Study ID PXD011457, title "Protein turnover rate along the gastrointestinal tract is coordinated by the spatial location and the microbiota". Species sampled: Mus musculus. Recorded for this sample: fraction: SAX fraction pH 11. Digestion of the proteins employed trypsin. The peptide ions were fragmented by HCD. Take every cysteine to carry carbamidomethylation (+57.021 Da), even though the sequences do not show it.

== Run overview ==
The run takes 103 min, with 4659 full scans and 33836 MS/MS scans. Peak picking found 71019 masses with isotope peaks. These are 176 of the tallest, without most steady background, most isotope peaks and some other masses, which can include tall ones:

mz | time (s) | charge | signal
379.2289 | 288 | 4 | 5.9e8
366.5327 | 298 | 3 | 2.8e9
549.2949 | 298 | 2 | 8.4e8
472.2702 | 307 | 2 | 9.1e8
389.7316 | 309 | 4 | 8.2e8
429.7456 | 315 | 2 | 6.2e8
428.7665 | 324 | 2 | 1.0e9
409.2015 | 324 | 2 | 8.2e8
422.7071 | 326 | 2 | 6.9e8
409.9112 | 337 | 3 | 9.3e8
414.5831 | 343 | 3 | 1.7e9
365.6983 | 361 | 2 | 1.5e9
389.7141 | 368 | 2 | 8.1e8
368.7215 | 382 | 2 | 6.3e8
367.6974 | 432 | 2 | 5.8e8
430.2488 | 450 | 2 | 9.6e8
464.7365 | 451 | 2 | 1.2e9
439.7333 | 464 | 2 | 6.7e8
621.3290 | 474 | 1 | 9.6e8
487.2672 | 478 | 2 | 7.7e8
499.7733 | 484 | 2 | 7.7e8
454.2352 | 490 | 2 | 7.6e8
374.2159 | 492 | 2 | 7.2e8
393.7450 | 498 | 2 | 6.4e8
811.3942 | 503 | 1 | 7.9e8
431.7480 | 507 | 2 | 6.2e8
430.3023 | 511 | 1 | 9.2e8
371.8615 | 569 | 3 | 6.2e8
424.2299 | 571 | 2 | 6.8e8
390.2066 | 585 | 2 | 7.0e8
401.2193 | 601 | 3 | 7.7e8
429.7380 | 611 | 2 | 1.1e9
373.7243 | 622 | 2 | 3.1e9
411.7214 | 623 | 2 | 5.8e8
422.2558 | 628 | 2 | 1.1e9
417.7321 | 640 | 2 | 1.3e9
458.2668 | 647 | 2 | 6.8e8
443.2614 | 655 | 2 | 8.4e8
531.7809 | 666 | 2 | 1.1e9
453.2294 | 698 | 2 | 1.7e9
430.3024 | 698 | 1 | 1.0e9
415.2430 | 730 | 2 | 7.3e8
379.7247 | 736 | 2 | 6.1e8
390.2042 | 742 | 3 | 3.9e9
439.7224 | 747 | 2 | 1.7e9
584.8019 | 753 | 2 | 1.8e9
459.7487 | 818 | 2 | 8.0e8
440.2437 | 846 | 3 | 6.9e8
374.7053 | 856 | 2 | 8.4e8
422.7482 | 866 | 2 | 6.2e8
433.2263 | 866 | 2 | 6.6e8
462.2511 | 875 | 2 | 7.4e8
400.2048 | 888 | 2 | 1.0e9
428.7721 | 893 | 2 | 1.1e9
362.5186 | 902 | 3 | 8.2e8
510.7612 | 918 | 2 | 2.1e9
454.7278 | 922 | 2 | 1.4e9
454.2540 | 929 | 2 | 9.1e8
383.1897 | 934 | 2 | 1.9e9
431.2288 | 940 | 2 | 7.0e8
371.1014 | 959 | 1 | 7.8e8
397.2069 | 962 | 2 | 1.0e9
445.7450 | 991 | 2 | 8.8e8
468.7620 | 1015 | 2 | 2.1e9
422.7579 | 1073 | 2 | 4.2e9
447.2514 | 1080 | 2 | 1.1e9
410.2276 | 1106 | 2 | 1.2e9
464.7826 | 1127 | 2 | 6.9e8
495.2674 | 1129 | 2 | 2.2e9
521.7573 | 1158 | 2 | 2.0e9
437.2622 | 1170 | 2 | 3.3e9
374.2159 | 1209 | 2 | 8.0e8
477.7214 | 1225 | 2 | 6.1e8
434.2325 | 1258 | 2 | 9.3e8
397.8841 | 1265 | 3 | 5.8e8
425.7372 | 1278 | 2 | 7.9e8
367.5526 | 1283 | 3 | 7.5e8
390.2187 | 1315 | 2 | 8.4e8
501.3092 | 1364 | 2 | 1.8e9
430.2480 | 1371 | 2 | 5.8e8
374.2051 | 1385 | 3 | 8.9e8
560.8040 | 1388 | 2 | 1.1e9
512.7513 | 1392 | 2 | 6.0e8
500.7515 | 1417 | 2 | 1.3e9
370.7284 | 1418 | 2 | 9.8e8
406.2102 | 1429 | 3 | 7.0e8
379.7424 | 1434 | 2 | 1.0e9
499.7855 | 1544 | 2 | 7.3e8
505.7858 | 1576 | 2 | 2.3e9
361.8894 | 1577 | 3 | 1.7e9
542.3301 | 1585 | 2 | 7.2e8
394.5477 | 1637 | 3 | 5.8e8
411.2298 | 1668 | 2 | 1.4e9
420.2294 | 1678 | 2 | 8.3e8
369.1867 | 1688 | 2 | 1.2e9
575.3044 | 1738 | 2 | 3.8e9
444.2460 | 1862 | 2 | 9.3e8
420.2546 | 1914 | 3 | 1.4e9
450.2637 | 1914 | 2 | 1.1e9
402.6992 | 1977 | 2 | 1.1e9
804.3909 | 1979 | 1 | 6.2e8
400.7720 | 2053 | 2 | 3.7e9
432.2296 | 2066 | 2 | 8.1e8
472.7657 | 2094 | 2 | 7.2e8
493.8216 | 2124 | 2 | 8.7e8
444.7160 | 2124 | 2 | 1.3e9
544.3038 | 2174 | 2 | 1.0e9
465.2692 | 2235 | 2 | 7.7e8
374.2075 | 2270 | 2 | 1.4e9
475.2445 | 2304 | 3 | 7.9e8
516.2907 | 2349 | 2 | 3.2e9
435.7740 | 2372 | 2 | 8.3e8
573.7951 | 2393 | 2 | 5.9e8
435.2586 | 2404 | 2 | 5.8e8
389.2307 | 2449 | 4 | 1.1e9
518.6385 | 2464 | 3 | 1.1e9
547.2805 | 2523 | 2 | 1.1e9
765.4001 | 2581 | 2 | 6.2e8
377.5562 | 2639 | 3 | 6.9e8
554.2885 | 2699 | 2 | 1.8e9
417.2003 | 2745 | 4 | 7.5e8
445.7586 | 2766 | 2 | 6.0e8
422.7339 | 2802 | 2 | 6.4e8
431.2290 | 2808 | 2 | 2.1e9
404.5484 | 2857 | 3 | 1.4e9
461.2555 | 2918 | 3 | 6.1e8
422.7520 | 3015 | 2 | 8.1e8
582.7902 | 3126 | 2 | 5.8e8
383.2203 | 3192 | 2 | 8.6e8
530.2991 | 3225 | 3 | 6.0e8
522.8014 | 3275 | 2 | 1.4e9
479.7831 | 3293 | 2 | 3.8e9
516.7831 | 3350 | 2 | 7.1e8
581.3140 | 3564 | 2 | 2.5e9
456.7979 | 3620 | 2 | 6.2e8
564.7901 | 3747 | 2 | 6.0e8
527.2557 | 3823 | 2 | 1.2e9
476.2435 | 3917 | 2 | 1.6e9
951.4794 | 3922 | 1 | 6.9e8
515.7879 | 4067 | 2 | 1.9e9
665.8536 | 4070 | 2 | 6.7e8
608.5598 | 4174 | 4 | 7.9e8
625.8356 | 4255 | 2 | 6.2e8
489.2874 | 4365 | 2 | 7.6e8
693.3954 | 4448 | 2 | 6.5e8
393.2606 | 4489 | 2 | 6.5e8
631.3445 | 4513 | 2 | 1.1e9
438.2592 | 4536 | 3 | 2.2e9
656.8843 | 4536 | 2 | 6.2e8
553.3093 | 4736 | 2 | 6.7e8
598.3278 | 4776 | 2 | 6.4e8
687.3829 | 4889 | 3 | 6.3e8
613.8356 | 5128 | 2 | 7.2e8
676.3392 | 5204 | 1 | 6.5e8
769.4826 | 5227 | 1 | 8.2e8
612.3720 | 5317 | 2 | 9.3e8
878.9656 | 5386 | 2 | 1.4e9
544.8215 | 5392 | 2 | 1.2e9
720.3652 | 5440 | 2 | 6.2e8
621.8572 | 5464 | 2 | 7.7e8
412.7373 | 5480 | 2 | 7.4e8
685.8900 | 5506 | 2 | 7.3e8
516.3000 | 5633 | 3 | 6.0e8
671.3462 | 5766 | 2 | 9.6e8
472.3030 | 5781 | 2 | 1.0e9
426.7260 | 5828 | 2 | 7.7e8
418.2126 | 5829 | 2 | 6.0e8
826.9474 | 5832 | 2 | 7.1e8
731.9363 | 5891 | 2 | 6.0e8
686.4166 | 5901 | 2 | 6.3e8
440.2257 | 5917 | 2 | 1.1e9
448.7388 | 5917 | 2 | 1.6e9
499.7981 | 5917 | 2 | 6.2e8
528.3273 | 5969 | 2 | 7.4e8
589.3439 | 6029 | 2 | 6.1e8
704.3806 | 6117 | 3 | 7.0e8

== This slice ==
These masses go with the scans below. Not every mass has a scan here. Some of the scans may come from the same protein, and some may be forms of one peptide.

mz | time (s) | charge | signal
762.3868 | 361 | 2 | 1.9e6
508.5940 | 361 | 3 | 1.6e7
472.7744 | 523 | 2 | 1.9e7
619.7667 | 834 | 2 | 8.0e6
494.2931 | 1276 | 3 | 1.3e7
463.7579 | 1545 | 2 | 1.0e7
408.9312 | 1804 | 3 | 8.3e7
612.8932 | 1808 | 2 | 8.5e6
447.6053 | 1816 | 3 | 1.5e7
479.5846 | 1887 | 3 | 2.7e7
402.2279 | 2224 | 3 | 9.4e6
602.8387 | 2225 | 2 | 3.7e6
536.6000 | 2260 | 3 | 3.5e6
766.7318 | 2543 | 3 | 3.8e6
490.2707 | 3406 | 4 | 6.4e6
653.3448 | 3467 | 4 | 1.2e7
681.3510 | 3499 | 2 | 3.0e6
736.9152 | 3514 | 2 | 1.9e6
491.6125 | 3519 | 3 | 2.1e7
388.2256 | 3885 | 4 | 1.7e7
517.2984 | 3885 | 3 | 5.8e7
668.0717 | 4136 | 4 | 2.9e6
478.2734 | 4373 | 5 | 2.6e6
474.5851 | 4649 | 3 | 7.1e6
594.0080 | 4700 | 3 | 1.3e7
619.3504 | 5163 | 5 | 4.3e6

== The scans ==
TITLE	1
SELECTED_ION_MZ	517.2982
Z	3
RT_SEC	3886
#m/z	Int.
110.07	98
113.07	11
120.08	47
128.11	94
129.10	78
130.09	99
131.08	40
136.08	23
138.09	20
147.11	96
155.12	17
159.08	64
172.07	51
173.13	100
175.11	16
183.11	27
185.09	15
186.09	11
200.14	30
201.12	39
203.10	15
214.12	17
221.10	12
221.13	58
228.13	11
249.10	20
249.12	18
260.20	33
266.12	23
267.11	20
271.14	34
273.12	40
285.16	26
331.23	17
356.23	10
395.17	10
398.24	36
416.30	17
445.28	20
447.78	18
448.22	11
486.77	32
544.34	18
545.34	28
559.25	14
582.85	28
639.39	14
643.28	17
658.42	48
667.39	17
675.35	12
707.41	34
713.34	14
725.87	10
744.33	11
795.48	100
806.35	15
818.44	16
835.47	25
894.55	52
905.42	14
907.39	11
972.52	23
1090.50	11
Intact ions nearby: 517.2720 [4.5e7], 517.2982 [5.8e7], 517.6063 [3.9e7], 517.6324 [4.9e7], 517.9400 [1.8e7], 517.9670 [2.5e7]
Peak identities:
- 147.11: y1 +K
- 260.20: y2 +L
- 416.30: y3 +R
- 545.34: y4 +E
- 658.42: y5 +I
- 795.48: y6 +H
- 398.24: y6 2+
- 894.55: y7 +V
- 447.78: y7 2+
- 582.85: y10 2+ +GNV
- 639.39: y11 2+ +L
- 159.08: b2 +TG
- 273.12: b3 +N
- 129.10: y1-H2O
- 130.09: y1-NH3
- 200.14: y3-NH3 2+
- 131.08: a2
- 172.07: internal GN
- 214.12: internal NV
- 228.13: internal NL
- 271.14: internal GNV
- 285.16: internal GNL
- 110.07: immonium H
Call: TGNLGNVVHIERLK 0.99
From: Ribosomal protein eL22-like 1 (Rpl22l1, Q9D7S7)
Likely co-fragmented peptide: VTTFEHQYVNAIK (3+, m/z 517.27): b2 201.12, y3 331.23, y4 445.28, y5 544.34, y6 707.41, y7 835.47, y8 972.52

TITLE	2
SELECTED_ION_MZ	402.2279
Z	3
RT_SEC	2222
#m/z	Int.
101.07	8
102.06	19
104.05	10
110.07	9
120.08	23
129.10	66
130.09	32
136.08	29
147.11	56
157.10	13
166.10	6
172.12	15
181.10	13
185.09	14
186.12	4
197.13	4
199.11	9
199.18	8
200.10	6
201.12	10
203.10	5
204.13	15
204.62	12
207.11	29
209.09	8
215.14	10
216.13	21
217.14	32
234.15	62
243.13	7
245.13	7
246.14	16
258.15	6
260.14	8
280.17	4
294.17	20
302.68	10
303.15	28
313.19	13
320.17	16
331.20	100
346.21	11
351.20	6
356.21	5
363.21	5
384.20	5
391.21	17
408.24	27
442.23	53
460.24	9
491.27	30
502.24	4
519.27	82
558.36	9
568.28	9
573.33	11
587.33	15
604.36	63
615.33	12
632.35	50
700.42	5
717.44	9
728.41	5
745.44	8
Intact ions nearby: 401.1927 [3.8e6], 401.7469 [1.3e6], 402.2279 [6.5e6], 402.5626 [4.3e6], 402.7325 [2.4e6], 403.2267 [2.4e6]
Peak identities:
- 147.11: y1 +K
- 234.15: y2 +S
- 331.20: y3 +P
- 166.10: y3 2+
- 460.24: y4 +E
- 573.33: y5 +L
- 320.17: b2 +YR
- 391.21: b3 +A
- 519.27: b4 +Q
- 260.14: b4 2+
- 632.35: b5 +L
- 745.44: b6 +L
- 129.10: y1-H2O
- 130.09: y1-NH3
- 216.13: y2-H2O
- 313.19: y3-H2O
- 157.10: y3-H2O 2+
- 442.23: y4-H2O
- 303.15: b2-NH3
- 502.24: b4-NH3
- 615.33: b5-NH3
- 728.41: b6-NH3
- 363.21: a3
- 491.27: a4
- 604.36: a5
- 717.44: a6
- 185.09: internal PS
- 200.10: internal AQ
- 215.14: internal LE-CO
- 243.13: internal LE
- 356.21: internal RAQ
- 101.07: immonium Q
- 102.06: immonium E
- 136.08: immonium Y
Call: YRAQLLEPSK 0.99
From: Developmentally-regulated GTP-binding protein 2 (Drg2, Q9QXB9)

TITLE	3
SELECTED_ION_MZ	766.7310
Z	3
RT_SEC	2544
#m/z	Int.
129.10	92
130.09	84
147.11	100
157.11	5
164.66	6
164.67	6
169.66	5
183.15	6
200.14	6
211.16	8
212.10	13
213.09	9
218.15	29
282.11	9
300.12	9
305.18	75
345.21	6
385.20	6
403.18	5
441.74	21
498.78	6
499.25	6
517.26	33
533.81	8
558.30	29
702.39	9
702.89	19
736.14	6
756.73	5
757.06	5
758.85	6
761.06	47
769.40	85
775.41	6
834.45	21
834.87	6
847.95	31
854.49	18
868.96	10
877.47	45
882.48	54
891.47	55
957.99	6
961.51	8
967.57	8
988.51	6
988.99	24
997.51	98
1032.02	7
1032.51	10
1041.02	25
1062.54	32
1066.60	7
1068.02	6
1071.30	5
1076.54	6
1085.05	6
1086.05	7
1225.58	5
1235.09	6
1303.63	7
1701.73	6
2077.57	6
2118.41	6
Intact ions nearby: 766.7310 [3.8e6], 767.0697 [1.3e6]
Peak identities:
- 147.11: y1 +K
- 218.15: y2 +A
- 305.18: y3 +S
- 517.26: y5 +PD
- 1303.63: y13
- 558.30: b5
- 769.40: b7 +PN
- 385.20: b7 2+
- 882.48: b8 +L
- 441.74: b8 2+
- 1066.60: b10 +LA
- 533.81: b10 2+
- 847.95: b16 2+
- 891.47: b17 2+ +S
- 997.51: b19 2+ +PD
- 1041.02: b20 2+ +S
- 1076.54: b21 2+ +A
- 129.10: y1-H2O
- 130.09: y1-NH3
- 200.14: y2-H2O
- 403.18: y4-NH3
- 499.25: y5-H2O
- 1062.54: y21-H2O 2+
- 775.41: b15-NH3 2+
- 988.51: b19-H2O 2+
- 988.99: b19-NH3 2+
- 1032.02: b20-H2O 2+
- 1032.51: b20-NH3 2+
- 1068.02: b21-NH3 2+
- 854.49: a8
- 761.06: precursor-NH3 3+
- 212.10: internal PN
- 213.09: internal PD
- 282.11: internal SPD-H2O
- 300.12: internal SPD
Call: RVQSSPNLLAAGRESQSPDSAK 0.99
From: Isoform 5 of Sorbin and SH3 domain-containing protein 2 (Sorbs2, Q3UTJ2-5)

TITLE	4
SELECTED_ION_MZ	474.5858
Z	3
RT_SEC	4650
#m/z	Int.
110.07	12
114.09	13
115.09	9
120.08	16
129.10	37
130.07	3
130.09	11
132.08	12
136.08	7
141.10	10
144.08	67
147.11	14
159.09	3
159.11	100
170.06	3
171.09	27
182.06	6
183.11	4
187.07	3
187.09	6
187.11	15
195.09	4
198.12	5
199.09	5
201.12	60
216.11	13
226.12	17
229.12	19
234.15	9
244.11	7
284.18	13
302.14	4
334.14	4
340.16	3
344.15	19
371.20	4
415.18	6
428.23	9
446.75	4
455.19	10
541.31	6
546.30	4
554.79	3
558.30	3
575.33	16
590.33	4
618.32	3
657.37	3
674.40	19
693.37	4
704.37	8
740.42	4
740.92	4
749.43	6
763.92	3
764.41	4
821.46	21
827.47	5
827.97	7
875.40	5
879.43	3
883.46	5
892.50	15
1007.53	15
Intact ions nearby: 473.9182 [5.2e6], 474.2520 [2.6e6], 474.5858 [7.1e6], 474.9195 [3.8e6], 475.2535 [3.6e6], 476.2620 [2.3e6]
Peak identities:
- 147.11: y1 +K
- 234.15: y2 +S
- 575.33: y5 +ARN
- 674.40: y6 +V
- 821.46: y7 +F
- 892.50: y8 +A
- 446.75: y8 2+
- 1007.53: y9 +D
- 618.32: y11 2+ +DL
- 187.11: b2 +SV
- 302.14: b3 +D
- 129.10: y1-H2O
- 130.09: y1-NH3
- 558.30: y5-NH3
- 657.37: y6-NH3
- 159.11: a2
- 334.14: internal DAF
- 344.15: internal DLD
- 415.18: internal DLDA
- 120.08: immonium F
Call: SVDLDAFVARNSK 0.99
From: CD2-associated protein (Cd2ap, Q9JLQ0)

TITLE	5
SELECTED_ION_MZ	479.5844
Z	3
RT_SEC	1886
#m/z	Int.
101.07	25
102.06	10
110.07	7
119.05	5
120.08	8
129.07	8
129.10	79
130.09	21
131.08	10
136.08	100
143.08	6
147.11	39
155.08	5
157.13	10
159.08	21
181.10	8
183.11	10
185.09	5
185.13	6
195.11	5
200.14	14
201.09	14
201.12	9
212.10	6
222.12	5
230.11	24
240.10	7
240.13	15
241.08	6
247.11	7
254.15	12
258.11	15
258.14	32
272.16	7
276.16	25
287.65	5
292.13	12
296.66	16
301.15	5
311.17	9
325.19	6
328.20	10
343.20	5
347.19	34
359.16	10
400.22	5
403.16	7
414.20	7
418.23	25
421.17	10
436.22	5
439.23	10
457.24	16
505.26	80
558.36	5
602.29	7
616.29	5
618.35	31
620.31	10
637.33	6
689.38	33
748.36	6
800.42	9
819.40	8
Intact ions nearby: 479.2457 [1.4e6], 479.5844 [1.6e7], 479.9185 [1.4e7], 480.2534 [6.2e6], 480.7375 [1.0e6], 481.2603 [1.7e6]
Peak identities:
- 147.11: y1 +K
- 276.16: y2 +E
- 347.19: y3 +A
- 418.23: y4 +A
- 505.26: y5 +S
- 618.35: y6 +L
- 689.38: y7 +A
- 200.14: b2 +AK
- 328.20: b3 +Q
- 457.24: b4 +E
- 620.31: b5 +Y
- 748.36: b6 +Q
- 819.40: b7 +A
- 129.10: y1-H2O
- 130.09: y1-NH3
- 258.14: y2-H2O
- 400.22: y4-H2O
- 800.42: y8-NH3
- 183.11: b2-NH3
- 311.17: b3-NH3
- 439.23: b4-H2O
- 602.29: b5-H2O
- 131.08: internal SA-CO
- 143.08: internal AA
- 157.13: internal AL-CO
- 159.08: internal SA
- 185.13: internal AL
- 201.09: internal AE
- 201.12: internal LS
- 212.10: internal SAA-H2O
- 230.11: internal SAA
- 240.10: internal QE-H2O
- 254.15: internal ALS-H2O
- 258.11: internal QE
- 272.16: internal ALS
- 292.13: internal YQ
- 343.20: internal ALSA
- 359.16: internal SAAE
- 403.16: internal QEY-H2O
- 421.17: internal QEY
- 101.07: immonium Q
- 102.06: immonium E
- 136.08: immonium Y
Call: AKQEYQALSAAEK 0.99
From: Small ribosomal subunit protein mS27 (Mrps27, Q8BK72)

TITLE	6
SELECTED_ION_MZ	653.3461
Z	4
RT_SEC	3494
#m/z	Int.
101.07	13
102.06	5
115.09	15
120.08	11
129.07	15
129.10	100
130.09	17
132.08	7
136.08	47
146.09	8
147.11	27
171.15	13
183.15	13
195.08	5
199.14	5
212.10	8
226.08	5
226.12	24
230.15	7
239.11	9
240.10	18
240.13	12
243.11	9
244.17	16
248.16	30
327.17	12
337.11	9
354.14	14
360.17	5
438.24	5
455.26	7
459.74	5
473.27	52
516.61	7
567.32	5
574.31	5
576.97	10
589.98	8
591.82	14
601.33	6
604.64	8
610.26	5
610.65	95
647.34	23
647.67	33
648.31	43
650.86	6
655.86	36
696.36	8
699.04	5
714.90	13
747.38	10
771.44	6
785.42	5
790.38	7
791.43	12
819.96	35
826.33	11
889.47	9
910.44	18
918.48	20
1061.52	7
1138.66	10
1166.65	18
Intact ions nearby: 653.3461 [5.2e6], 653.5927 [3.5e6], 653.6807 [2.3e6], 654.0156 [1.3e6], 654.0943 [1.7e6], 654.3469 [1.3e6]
Peak identities:
- 147.11: y1 +K
- 248.16: y2 +T
- 473.27: y4 +PQ
- 601.33: y11 2+
- 650.86: y12 2+ +V
- 714.90: y13 2+ +Q
- 771.44: y14 2+ +L
- 819.96: y15 2+ +P
- 785.42: y21 3+
- 129.10: y1-H2O
- 130.09: y1-NH3
- 230.15: y2-H2O
- 455.26: y4-H2O
- 239.11: b2-H2O
- 240.10: b2-NH3
- 354.14: b3-NH3
- 610.26: b5-H2O
- 826.33: b7-H2O
- 101.07: a1
- 327.17: internal PQT
- 102.06: immonium E
Call: QQNQESEKPLQVARVESSVPQTK 0.90
From: Myeloid differentiation primary response protein MyD88 (Myd88, P22366)

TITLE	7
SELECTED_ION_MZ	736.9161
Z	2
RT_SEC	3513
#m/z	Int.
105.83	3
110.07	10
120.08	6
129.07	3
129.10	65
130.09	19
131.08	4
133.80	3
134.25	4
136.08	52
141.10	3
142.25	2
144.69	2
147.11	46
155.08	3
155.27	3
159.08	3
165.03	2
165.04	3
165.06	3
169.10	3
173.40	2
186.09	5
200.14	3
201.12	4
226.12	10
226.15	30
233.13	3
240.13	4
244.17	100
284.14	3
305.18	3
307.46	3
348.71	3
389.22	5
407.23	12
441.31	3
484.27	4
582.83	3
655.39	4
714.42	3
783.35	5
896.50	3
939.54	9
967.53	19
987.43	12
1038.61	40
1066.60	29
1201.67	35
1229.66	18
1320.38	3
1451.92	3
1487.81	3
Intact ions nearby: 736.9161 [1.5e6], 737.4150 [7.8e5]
Peak identities:
- 147.11: y1 +K
- 244.17: y2 +P
- 407.23: y3 +Y
- 159.08: b2 +AS
- 655.39: b6
- 896.50: b9 +SPG
- 967.53: b10 +A
- 484.27: b10 2+
- 1066.60: b11 +V
- 1229.66: b12 +Y
- 129.10: y1-H2O
- 130.09: y1-NH3
- 226.15: y2-H2O
- 389.22: y3-H2O
- 131.08: a2
- 939.54: a10
- 1038.61: a11
- 1201.67: a12
- 129.07: internal GA
- 155.08: internal PG
- 226.12: internal PGA
- 136.08: immonium Y
Call: ASNLLRSPGAVYPK 0.95
From: CD2-associated protein (Cd2ap, Q9JLQ0)

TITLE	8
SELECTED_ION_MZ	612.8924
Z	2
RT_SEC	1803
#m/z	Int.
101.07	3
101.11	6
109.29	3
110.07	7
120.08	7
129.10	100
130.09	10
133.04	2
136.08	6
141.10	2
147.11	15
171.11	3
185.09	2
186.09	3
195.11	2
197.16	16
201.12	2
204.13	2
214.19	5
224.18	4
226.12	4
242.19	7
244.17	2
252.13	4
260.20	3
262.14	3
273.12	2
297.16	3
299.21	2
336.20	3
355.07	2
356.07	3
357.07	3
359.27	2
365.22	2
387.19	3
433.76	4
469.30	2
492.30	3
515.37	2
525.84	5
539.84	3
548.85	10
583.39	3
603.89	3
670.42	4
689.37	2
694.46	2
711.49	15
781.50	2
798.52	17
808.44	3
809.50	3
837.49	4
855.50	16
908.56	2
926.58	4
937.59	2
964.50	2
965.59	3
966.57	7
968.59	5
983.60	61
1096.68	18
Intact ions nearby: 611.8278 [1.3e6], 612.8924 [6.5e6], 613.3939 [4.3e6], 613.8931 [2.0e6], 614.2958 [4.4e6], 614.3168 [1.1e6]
Peak identities:
- 147.11: y1 +K
- 260.20: y2 +L
- 359.27: y3 +V
- 515.37: y4 +R
- 711.49: y6 +PV
- 798.52: y7 +S
- 926.58: y8 +Q
- 983.60: y9 +G
- 492.30: y9 2+
- 1096.68: y10 +I
- 548.85: y10 2+
- 242.19: b2 +KI
- 299.21: b3 +G
- 433.76: b8 2+
- 965.59: b9 +V
- 539.84: b10 2+ +L
- 129.10: y1-H2O
- 130.09: y1-NH3
- 694.46: y6-NH3
- 781.50: y7-NH3
- 908.56: y8-H2O
- 966.57: y9-NH3
- 224.18: b2-H2O
- 101.11: a1
- 214.19: a2
- 937.59: a9
- 603.89: precursor-H2O 2+
- 171.11: internal IG
- 185.09: internal SP
- 186.09: internal GQ
- 273.12: internal GQS
- 101.07: immonium Q
Call: KIGQSPVRVLK 0.99
From: Lambda-crystallin homolog (Cryl1, Q99KP3)

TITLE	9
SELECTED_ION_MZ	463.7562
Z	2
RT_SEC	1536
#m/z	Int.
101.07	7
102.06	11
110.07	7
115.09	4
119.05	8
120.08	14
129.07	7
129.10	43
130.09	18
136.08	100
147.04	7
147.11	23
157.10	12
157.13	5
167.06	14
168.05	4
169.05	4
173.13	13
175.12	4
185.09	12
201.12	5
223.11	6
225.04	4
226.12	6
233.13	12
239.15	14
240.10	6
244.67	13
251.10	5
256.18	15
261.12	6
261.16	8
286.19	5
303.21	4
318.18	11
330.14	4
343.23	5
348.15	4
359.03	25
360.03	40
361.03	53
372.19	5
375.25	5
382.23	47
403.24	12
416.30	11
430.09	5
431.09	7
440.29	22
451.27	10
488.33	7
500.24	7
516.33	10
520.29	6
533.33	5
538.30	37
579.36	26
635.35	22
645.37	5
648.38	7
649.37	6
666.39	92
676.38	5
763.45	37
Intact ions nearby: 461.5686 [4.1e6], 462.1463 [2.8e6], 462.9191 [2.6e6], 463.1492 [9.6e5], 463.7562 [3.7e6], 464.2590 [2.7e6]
Peak identities:
- 147.11: y1 +K
- 303.21: y2 +R
- 416.30: y3 +I
- 579.36: y4 +Y
- 666.39: y5 +S
- 763.45: y6 +P
- 382.23: y6 2+
- 261.12: b2 +YP
- 348.15: b3 +S
- 129.10: y1-H2O
- 130.09: y1-NH3
- 286.19: y2-NH3
- 648.38: y5-H2O
- 649.37: y5-NH3
- 330.14: b3-H2O
- 233.13: a2
- 157.10: internal PS-CO
- 185.09: internal PS
- 223.11: internal SY-CO
- 251.10: internal SY
- 520.29: internal SYIR
- 136.08: immonium Y
Call: YPSYIRK 0.90
From: Serine hydrolase BPHL (Bphl, Q8R164)

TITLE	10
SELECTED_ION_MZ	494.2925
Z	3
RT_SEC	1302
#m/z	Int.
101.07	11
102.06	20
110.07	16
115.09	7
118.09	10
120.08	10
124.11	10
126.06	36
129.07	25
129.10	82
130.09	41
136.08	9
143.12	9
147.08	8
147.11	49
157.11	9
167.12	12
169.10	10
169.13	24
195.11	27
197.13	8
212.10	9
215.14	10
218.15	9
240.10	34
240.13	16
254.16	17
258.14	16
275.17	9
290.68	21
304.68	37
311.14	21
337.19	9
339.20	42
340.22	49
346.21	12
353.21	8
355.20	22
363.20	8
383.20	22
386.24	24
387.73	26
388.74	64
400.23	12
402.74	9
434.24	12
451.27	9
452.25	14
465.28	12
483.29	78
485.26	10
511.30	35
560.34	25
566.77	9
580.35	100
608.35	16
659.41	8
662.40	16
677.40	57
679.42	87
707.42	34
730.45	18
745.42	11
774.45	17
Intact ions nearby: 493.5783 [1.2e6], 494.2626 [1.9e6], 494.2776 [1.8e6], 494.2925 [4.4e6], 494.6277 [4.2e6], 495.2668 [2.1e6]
Peak identities:
- 147.11: y1 +K
- 218.15: y2 +A
- 386.24: y4 +PA
- 483.29: y5 +P
- 580.35: y6 +P
- 290.68: y6 2+
- 677.40: y7 +P
- 339.20: y7 2+
- 774.45: y8 +P
- 387.73: y8 2+
- 254.16: b2 +RP
- 383.20: b3 +E
- 511.30: b4 +K
- 608.35: b5 +P
- 304.68: b5 2+
- 707.42: b6 +V
- 402.74: b7 2+ +P
- 451.27: b8 2+ +P
- 129.10: y1-H2O
- 130.09: y1-NH3
- 679.42: a6
- 167.12: internal PP-CO
- 169.10: internal PA
- 169.13: internal PV-CO
- 195.11: internal PP
- 197.13: internal PV
- 240.13: internal PAA
- 258.14: internal EK
- 337.19: internal PPAA
- 355.20: internal PEK
- 363.20: internal PPPA
- 434.24: internal PPPAA
- 452.25: internal PEKP
- 102.06: immonium E
Call: RPEKPVPPPPPAAK 0.99
From: CD2-associated protein (Cd2ap, Q9JLQ0)
Likely co-fragmented peptide: EQAVTLAQK (2+, m/z 494.28): y2 275.17, y3 346.21, y5 560.34, y6 659.41, y7 730.45

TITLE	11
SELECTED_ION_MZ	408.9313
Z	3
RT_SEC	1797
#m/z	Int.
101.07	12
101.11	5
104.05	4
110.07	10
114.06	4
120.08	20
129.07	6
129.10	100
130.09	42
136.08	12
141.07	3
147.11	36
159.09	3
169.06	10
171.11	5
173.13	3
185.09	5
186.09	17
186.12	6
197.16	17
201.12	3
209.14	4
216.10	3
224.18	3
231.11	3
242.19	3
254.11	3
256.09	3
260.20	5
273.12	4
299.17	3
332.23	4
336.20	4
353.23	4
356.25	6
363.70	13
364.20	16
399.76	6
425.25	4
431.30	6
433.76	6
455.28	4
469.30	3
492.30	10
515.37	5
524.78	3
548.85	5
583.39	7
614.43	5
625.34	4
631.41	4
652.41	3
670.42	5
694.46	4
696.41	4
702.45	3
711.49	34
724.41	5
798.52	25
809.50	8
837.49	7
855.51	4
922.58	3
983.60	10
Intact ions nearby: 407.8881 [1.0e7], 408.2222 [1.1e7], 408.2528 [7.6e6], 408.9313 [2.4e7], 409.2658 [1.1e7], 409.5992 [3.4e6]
The same neutral mass as scan 8, at another charge and at about the same time. The peaks in common include scan 8's y1, y2, y4, y6, y7, y9, y9 2+ and y10 2+.
Peak identities:
- 147.11: y1 +K
- 260.20: y2 +L
- 515.37: y4 +RV
- 614.43: y5 +V
- 711.49: y6 +P
- 356.25: y6 2+
- 798.52: y7 +S
- 399.76: y7 2+
- 983.60: y9 +GQ
- 492.30: y9 2+
- 548.85: y10 2+ +I
- 242.19: b2 +KI
- 433.76: b8 2+
- 129.10: y1-H2O
- 130.09: y1-NH3
- 694.46: y6-NH3
- 455.28: y8-NH3 2+
- 224.18: b2-H2O
- 425.25: b8-NH3 2+
- 101.11: a1
- 273.12: internal GQS
- 299.17: internal IGQ
- 353.23: internal PVR
- 101.07: immonium Q
Call: KIGQSPVRVLK 0.99
From: Lambda-crystallin homolog (Cryl1, Q99KP3)

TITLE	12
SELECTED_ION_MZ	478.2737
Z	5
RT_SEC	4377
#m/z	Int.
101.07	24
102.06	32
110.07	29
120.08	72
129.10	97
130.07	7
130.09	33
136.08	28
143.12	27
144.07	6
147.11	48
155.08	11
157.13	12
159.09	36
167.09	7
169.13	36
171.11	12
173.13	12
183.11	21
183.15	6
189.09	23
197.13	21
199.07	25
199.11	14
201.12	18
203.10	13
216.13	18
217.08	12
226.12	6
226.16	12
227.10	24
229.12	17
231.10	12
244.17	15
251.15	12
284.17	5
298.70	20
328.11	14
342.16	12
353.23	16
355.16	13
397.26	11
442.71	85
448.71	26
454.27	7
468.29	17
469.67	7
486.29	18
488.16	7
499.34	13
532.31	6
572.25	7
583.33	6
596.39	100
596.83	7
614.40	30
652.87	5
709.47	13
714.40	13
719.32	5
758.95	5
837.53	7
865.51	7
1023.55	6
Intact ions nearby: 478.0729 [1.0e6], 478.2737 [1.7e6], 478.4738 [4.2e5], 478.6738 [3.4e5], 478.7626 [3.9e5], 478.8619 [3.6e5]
Peak identities:
- 147.11: y1 +K
- 244.17: y2 +P
- 499.34: y4 +VR
- 596.39: y5 +P
- 298.70: y5 2+
- 709.47: y6 +L
- 837.53: y7 +Q
- 532.31: y9 2+ +PE
- 758.95: y13 2+
- 229.12: b2 +ID
- 129.10: y1-H2O
- 130.09: y1-NH3
- 226.16: y2-H2O
- 201.12: a2
- 353.23: internal PVR
- 355.16: internal PEQ
- 454.27: internal PKLD
- 101.07: immonium Q
- 102.06: immonium E
Call: IDTEPVSKPKLDPEQLPVRPK with an M+1 precursor 0.90
From: CD2-associated protein (Cd2ap, Q9JLQ0)

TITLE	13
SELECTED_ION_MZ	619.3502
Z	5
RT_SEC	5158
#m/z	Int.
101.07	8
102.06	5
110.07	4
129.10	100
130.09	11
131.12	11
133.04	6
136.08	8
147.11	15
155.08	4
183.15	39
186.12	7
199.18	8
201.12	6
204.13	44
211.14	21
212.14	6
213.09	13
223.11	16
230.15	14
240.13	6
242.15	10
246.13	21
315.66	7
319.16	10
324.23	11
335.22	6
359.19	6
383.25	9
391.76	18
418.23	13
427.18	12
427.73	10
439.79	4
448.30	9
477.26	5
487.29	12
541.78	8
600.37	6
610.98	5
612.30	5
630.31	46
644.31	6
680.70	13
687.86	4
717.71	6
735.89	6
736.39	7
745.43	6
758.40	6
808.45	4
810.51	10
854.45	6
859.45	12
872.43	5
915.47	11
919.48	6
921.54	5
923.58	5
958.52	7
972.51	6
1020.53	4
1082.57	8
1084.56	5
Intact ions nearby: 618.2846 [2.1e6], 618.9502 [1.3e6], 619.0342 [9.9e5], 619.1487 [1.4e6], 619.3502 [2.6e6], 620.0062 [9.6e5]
Peak identities:
- 147.11: y1 +K
- 204.13: y2 +G
- 319.16: y3 +D
- 418.23: y4 +V
- 630.31: y6 +PD
- 315.66: y6 2+
- 758.40: y7 +K
- 859.45: y8 +T
- 958.52: y9 +V
- 915.47: y17 2+
- 1020.53: y19 2+ +PL
- 680.70: y19 3+
- 1084.56: y20 2+ +Q
- 230.15: b2 +KT
- 359.19: b3 +E
- 487.29: b4 +K
- 810.51: b7 +PLI
- 923.58: b8 +L
- 129.10: y1-H2O
- 130.09: y1-NH3
- 186.12: y2-H2O
- 612.30: y6-H2O
- 212.14: b2-H2O
- 324.23: internal PLI
- 427.18: internal PDVD
- 101.07: immonium Q
- 102.06: immonium E
Call: KTEKPLILQPLGSRTQNVEVTKPDVDGK with an M+2 precursor 0.99
From: CD2-associated protein (Cd2ap, Q9JLQ0)

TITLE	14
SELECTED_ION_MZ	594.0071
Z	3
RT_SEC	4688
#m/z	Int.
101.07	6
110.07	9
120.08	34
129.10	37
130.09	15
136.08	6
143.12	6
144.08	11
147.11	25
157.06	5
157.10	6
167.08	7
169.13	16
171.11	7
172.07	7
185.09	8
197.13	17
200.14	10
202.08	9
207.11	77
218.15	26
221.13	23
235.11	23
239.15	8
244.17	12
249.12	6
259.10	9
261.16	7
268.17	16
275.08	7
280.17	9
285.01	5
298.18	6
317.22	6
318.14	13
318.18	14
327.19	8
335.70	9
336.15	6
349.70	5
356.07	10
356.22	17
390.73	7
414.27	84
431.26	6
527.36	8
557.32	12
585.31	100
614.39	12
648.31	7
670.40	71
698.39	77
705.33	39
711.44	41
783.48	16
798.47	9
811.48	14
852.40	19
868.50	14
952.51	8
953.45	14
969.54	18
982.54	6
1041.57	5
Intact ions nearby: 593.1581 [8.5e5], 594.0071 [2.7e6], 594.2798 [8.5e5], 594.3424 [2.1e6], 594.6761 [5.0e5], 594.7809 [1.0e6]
Peak identities:
- 147.11: y1 +K
- 218.15: y2 +A
- 317.22: y3 +V
- 414.27: y4 +P
- 527.36: y5 +L
- 614.39: y6 +S
- 711.44: y7 +P
- 356.22: y7 2+
- 798.47: y8 +S
- 969.54: y10 +GN
- 585.31: b6
- 698.39: b7 +I
- 349.70: b7 2+
- 811.48: b8 +L
- 868.50: b9 +G
- 982.54: b10 +N
- 129.10: y1-H2O
- 130.09: y1-NH3
- 200.14: y2-H2O
- 390.73: y8-H2O 2+
- 952.51: y10-NH3
- 239.15: b2-NH3
- 120.08: b2-NH3 2+
- 557.32: a6
- 670.40: a7
- 783.48: a8
- 143.12: internal LG-CO
- 157.10: internal SP-CO
- 167.08: internal SP-H2O
- 169.13: internal PV-CO
- 171.11: internal LG
- 172.07: internal GN
- 185.09: internal SP
- 197.13: internal PV
- 202.08: internal SN
- 259.10: internal GSN
- 268.17: internal PVA
- 280.17: internal PSL-H2O
- 298.18: internal PSL
Call: VRAGSNILGNSPSLPVAK 0.99
From: Transmembrane protease serine 4 (Tmprss4, Q8VCA5)
Likely co-fragmented peptide: SFTFGGCLGNK (2+, m/z 594.28): b2 235.11, y2 261.16, y3 318.18, b3 336.15, y4 431.26, y6 648.31, y7 705.33, y8 852.40, y9 953.45

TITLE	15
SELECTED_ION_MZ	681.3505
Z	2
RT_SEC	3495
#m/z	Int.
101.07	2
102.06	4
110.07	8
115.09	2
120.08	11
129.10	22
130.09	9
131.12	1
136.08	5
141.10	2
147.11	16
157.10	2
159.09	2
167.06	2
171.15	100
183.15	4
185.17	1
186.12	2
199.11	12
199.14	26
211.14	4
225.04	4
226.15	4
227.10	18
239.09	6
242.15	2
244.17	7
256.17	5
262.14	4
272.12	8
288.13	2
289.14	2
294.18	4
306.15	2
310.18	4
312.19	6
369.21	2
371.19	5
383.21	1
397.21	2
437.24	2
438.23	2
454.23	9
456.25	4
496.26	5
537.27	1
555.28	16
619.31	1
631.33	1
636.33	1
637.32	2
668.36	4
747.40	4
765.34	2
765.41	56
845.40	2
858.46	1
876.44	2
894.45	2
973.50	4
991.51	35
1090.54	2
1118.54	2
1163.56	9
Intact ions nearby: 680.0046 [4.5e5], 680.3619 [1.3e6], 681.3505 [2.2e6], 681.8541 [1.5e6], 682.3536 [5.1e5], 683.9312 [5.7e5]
Peak identities:
- 147.11: y1 +K
- 310.18: y2 +Y
- 397.21: y3 +S
- 454.23: y4 +G
- 555.28: y5 +T
- 668.36: y6 +L
- 765.41: y7 +P
- 383.21: y7 2+
- 894.45: y8 +E
- 991.51: y9 +P
- 496.26: y9 2+
- 1163.56: y11 +GD
- 199.14: b2 +VV
- 256.17: b3 +G
- 371.19: b4 +D
- 129.10: y1-H2O
- 130.09: y1-NH3
- 537.27: y5-H2O
- 747.40: y7-H2O
- 876.44: y8-H2O
- 973.50: y9-H2O
- 171.15: a2
- 157.10: internal VG
- 183.15: internal PL-CO
- 199.11: internal PE-CO
- 211.14: internal PL
- 227.10: internal PE
- 272.12: internal VGD
- 294.18: internal PLT-H2O
- 312.19: internal PLT
- 369.21: internal PLTG
- 437.24: internal PEPL
- 456.25: internal PLTGS
- 619.31: internal PLTGSY
- 102.06: immonium E
- 136.08: immonium Y
Call: VVGDPEPLTGSYK 0.99
From: DNA polymerase alpha subunit B (Pola2, P33611)

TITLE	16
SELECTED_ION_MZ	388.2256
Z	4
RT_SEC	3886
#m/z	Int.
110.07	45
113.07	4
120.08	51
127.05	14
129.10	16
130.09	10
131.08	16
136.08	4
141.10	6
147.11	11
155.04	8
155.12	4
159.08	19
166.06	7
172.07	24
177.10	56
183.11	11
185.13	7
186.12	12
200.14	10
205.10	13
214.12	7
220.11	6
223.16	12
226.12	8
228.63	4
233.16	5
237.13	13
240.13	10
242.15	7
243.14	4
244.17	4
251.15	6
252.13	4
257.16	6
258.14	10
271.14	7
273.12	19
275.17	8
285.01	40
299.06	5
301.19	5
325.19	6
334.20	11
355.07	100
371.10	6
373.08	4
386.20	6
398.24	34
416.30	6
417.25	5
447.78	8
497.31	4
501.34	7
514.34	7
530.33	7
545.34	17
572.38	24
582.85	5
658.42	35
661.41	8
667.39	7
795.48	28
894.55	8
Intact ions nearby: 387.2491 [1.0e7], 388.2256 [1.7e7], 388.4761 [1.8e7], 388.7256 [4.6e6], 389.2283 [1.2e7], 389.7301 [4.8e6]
Same neutral mass as scan 1, at another charge and at about the same time. The peaks in common include scan 1's y3, y4, y5, y6, y6 2+, y7, y7 2+ and y10 2+.
Peak identities:
- 147.11: y1 +K
- 416.30: y3 +RL
- 545.34: y4 +E
- 658.42: y5 +I
- 795.48: y6 +H
- 398.24: y6 2+
- 894.55: y7 +V
- 447.78: y7 2+
- 497.31: y8 2+ +V
- 582.85: y10 2+ +GN
- 159.08: b2 +TG
- 273.12: b3 +N
- 386.20: b4 +L
- 129.10: y1-H2O
- 130.09: y1-NH3
- 200.14: y3-NH3 2+
- 131.08: a2
- 271.14: internal GNV
- 110.07: immonium H
Call: TGNLGNVVHIERLK 0.99
From: Ribosomal protein eL22-like 1 (Rpl22l1, Q9D7S7)

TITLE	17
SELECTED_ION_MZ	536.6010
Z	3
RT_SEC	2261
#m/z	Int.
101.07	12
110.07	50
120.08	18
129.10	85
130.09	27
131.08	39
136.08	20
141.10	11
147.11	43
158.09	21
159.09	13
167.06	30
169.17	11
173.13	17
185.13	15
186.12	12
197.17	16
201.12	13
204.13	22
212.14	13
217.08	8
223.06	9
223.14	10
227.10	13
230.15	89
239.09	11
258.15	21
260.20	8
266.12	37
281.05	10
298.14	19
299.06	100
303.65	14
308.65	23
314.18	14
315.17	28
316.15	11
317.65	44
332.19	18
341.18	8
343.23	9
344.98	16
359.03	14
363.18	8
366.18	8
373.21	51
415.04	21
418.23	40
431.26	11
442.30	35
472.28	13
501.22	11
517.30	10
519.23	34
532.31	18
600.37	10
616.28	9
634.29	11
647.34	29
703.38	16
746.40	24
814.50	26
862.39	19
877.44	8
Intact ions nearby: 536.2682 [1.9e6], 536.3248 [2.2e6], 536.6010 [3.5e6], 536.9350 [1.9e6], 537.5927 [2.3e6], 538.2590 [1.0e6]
Peak identities:
- 147.11: y1 +K
- 204.13: y2 +G
- 332.19: y3 +Q
- 431.26: y4 +V
- 532.31: y5 +T
- 647.34: y6 +D
- 746.40: y7 +V
- 877.44: y8 +M
- 266.12: b3 +AGH
- 363.18: b4 +P
- 634.29: b7 +SSP
- 317.65: b7 2+
- 366.18: b8 2+ +P
- 862.39: b9 +M
- 129.10: y1-H2O
- 130.09: y1-NH3
- 186.12: y2-H2O
- 314.18: y3-H2O
- 315.17: y3-NH3
- 258.15: y5-NH3 2+
- 519.23: b6-H2O
- 616.28: b7-H2O
- 308.65: b7-H2O 2+
- 101.07: a2
- 298.14: internal VDT-H2O
- 316.15: internal VDT
- 110.07: immonium H
Call: AGHPSSPPMVDTVQGK 0.99
From: Carboxylesterase 1E (Ces1e, Q64176)

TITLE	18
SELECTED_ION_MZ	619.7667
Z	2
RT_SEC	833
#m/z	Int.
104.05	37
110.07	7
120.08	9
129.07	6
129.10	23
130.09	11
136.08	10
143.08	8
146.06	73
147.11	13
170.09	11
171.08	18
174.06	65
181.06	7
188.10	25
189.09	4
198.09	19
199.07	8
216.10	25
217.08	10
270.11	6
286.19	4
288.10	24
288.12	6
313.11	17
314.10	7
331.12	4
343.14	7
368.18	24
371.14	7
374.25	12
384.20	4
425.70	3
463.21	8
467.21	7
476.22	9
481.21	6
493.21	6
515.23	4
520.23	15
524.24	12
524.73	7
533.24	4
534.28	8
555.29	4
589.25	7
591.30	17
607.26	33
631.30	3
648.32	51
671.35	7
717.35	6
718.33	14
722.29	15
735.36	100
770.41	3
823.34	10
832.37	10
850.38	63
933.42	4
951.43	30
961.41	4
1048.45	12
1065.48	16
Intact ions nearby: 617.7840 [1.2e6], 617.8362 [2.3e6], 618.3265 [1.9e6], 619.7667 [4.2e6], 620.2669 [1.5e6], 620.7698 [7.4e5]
Peak identities:
- 147.11: y1 +K
- 374.25: y3 +AR
- 534.28: y4 +C
- 591.30: y5 +G
- 648.32: y6 +G
- 735.36: y7 +S
- 368.18: y7 2+
- 850.38: y8 +D
- 425.70: y8 2+
- 951.43: y9 +T
- 476.22: y9 2+
- 1065.48: y10 +N
- 533.24: y10 2+
- 174.06: b1 +[Acetyl]-M
- 288.10: b2 +N
- 129.10: y1-H2O
- 130.09: y1-NH3
- 286.19: y2-NH3
- 631.30: y6-NH3
- 717.35: y7-H2O
- 718.33: y7-NH3
- 832.37: y8-H2O
- 933.42: y9-H2O
- 467.21: y9-H2O 2+
- 1048.45: y10-NH3
- 524.24: y10-H2O 2+
- 524.73: y10-NH3 2+
- 371.14: b3-H2O
- 146.06: a1
- 188.10: internal NT-CO
- 189.09: internal TD-CO
- 198.09: internal NT-H2O
- 199.07: internal TD-H2O
- 216.10: internal NT
- 217.08: internal TD
- 313.11: internal NTD-H2O
- 331.12: internal NTD
- 104.05: immonium M
Call: [Acetyl]-MNTDSGGCARK 0.99
From: Isoform 5 of Sorbin and SH3 domain-containing protein 2 (Sorbs2, Q3UTJ2-5) (or a close relative)

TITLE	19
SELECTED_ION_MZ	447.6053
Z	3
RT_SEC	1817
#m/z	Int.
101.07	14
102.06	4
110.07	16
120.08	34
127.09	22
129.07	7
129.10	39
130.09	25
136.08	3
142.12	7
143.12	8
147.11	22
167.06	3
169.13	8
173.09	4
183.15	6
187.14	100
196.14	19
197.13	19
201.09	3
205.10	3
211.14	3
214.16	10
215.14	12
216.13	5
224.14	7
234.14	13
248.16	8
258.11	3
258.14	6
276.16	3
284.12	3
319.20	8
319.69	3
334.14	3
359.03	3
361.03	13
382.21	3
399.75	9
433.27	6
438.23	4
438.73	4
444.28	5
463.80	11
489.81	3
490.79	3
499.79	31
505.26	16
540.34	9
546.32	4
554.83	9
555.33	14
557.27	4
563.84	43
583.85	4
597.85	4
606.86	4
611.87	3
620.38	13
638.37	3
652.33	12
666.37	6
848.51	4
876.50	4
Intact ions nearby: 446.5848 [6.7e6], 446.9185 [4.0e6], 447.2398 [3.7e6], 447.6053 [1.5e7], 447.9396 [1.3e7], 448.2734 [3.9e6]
Peak identities:
- 147.11: y1 +K
- 234.14: y2 +S
- 444.28: y4 +PI
- 463.80: y8 2+
- 563.84: y10 2+ +AE
- 620.38: y11 2+ +I
- 215.14: b2 +TI
- 597.85: b11 2+
- 129.10: y1-H2O
- 130.09: y1-NH3
- 216.13: y2-H2O
- 540.34: y5-NH3
- 554.83: y10-H2O 2+
- 555.33: y10-NH3 2+
- 611.87: y11-NH3 2+
- 197.13: b2-H2O
- 187.14: a2
- 173.09: internal AE-CO
- 183.15: internal IP-CO
- 201.09: internal AE
- 211.14: internal IP
- 258.11: internal AEG
- 102.06: immonium E
Call: TIAEGRRIPISK 0.99
From: Signal recognition particle 19 kDa protein (Srp19, Q9D7A6)

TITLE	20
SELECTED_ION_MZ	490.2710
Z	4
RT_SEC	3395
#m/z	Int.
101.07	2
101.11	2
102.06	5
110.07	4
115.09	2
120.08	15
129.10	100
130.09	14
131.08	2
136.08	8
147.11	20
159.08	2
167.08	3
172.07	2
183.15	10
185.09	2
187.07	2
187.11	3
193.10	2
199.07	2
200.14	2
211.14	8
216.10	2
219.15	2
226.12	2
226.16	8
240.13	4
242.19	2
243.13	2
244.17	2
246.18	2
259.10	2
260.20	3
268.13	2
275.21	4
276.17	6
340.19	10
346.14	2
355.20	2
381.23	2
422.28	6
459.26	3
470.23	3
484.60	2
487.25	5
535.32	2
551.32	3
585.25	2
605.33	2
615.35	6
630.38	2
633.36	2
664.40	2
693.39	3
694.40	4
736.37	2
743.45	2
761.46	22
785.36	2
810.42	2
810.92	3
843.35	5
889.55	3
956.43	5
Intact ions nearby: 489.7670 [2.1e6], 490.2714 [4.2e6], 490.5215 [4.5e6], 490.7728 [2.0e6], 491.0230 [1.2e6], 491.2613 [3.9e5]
Peak identities:
- 147.11: y1 +K
- 275.21: y2 +K
- 422.28: y3 +F
- 551.32: y4 +E
- 664.40: y5 +L
- 761.46: y6 +P
- 381.23: y6 2+
- 889.55: y7 +K
- 459.26: y12 3+
- 810.42: y14 2+ +ED
- 211.14: b2 +LP
- 956.43: b9
- 129.10: y1-H2O
- 130.09: y1-NH3
- 743.45: y6-H2O
- 183.15: a2
- 259.10: internal SGN
- 340.19: internal PLE
- 355.20: internal PKE
- 470.23: internal PKED
- 487.25: internal PLEF
- 585.25: internal PKEDD
- 615.35: internal PLEFK
- 101.11: immonium K
- 102.06: immonium E
- 120.08: immonium F
- 810.92: y14 2+ 13C
Call: LPKEDDSGNLKPLEFKK 0.99
From: CD2-associated protein (Cd2ap, Q9JLQ0)

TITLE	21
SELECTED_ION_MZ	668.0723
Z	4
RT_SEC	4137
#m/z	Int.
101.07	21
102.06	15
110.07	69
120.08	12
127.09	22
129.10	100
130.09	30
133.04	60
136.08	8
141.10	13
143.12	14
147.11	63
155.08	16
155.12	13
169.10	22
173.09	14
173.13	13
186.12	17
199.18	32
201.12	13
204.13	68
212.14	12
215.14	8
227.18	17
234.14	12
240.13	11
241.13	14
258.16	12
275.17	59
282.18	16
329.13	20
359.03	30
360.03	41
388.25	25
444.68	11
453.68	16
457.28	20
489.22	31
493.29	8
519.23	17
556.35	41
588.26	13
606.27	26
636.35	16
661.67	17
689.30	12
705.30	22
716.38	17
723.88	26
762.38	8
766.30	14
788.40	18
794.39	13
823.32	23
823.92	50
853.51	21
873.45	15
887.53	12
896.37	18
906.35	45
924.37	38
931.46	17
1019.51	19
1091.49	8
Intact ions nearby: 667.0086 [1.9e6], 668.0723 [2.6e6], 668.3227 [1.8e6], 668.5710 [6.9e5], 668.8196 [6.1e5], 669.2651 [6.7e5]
Peak identities:
- 147.11: y1 +K
- 204.13: y2 +G
- 275.17: y3 +A
- 388.25: y4 +L
- 556.35: y6 +PA
- 716.38: y7 +C
- 723.88: y13 2+
- 788.40: y14 2+ +E
- 823.92: y15 2+ +A
- 873.45: y16 2+ +V
- 258.16: b2 +TR
- 519.23: b4 +CT
- 606.27: b5 +S
- 766.30: b6 +C
- 823.32: b7 +G
- 924.37: b8 +T
- 129.10: y1-H2O
- 130.09: y1-NH3
- 186.12: y2-H2O
- 241.13: b2-NH3
- 588.26: b5-H2O
- 906.35: b8-H2O
- 453.68: b8-H2O 2+
- 896.37: a8
- 141.10: internal PA-CO
- 169.10: internal PA
- 173.13: internal TV-CO
- 201.12: internal TV
- 282.18: internal PAL
- 329.13: internal CPA
- 102.06: immonium E
- 133.04: immonium C(cam)
- 136.08: immonium Y
Call: TRCTSCGTVAENYRSPICPALAGK 0.99
From: NAD-dependent protein deacylase sirtuin-5, mitochondrial (Sirt5, Q8K2C6)

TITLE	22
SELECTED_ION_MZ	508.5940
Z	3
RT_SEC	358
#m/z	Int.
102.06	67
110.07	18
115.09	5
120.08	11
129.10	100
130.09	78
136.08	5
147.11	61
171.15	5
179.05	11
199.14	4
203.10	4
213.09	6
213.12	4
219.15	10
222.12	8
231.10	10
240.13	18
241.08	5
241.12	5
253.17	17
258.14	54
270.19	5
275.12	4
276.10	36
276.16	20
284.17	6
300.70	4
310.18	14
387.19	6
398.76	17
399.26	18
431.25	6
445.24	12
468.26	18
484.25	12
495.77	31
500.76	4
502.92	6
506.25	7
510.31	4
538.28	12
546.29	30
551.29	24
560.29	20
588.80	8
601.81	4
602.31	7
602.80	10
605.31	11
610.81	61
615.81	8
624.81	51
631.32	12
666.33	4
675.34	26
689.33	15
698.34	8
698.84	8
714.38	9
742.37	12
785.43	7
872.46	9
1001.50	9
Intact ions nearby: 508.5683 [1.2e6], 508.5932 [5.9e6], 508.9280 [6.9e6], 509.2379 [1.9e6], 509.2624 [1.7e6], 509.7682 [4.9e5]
Peak identities:
- 147.11: y1 +K
- 276.16: y2 +E
- 203.10: y3 2+ +E
- 506.25: y4 +T
- 270.19: b2 +LR
- 445.24: b8 2+
- 560.29: b10 2+ +ET
- 624.81: b11 2+ +E
- 689.33: b12 2+ +E
- 129.10: y1-H2O
- 130.09: y1-NH3
- 258.14: y2-H2O
- 387.19: y3-H2O
- 253.17: b2-NH3
- 510.31: b4-NH3
- 785.43: b7-NH3
- 872.46: b8-NH3
- 1001.50: b9-NH3
- 500.76: b9-H2O 2+
- 551.29: b10-H2O 2+
- 615.81: b11-H2O 2+
- 502.92: precursor-NH3 3+
- 102.06: immonium E
Call: LRTRTSSSETEEK 0.99
From: CD2-associated protein (Cd2ap, Q9JLQ0)

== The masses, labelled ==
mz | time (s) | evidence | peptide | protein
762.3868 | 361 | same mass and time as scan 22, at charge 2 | LRTRTSSSETEEK | Cd2ap
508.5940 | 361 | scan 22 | LRTRTSSSETEEK | Cd2ap
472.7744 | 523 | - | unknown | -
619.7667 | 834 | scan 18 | [Acetyl]-MNTDSGGCARK | Sorbs2 (or a close relative)
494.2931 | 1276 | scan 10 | RPEKPVPPPPPAAK | Cd2ap
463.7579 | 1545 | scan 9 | YPSYIRK | Bphl
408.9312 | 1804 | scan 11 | KIGQSPVRVLK | Cryl1
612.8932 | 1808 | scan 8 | KIGQSPVRVLK | Cryl1
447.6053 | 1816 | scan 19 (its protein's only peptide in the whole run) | TIAEGRRIPISK | Srp19 (rests on one peptide)
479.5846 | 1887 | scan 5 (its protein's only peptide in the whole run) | AKQEYQALSAAEK | Mrps27 (rests on one peptide)
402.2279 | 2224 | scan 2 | YRAQLLEPSK | Drg2
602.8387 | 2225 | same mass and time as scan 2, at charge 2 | YRAQLLEPSK | Drg2
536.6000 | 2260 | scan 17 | AGHPSSPPMVDTVQGK | Ces1e
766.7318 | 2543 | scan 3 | RVQSSPNLLAAGRESQSPDSAK | Sorbs2
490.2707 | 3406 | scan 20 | LPKEDDSGNLKPLEFKK | Cd2ap
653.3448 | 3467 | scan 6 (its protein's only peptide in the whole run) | QQNQESEKPLQVARVESSVPQTK | Myd88 (rests on one peptide)
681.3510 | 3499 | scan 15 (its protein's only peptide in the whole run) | VVGDPEPLTGSYK | Pola2 (rests on one peptide)
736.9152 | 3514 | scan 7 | ASNLLRSPGAVYPK | Cd2ap
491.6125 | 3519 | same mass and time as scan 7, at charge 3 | ASNLLRSPGAVYPK | Cd2ap
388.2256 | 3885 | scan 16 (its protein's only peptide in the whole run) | TGNLGNVVHIERLK | Rpl22l1 (rests on one peptide)
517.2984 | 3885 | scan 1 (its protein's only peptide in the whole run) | TGNLGNVVHIERLK | Rpl22l1 (rests on one peptide)
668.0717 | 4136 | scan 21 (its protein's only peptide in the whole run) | TRCTSCGTVAENYRSPICPALAGK | Sirt5 (rests on one peptide)
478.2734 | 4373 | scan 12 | IDTEPVSKPKLDPEQLPVRPK with an M+1 precursor | Cd2ap
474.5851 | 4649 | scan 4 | SVDLDAFVARNSK | Cd2ap
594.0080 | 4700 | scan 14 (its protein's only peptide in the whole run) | VRAGSNILGNSPSLPVAK | Tmprss4 (rests on one peptide)
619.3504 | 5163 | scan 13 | KTEKPLILQPLGSRTQNVEVTKPDVDGK with an M+2 precursor | Cd2ap

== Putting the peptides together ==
- Scans 3 and 18: 2 peptides of Isoform 5 of Sorbin and SH3 domain-containing protein 2 (Sorbs2, Q3UTJ2-5). These scans cover residues 1-11 and 24-45 of its 707 residues. 1 of the peptides could also come from a close relative.
- Scans 4, 7, 10, 12, 13, 20 and 22: 7 peptides of CD2-associated protein (Cd2ap, Q9JLQ0). These scans cover residues 227-267, 398-425, 437-470 and 521-537 of its 637 residues.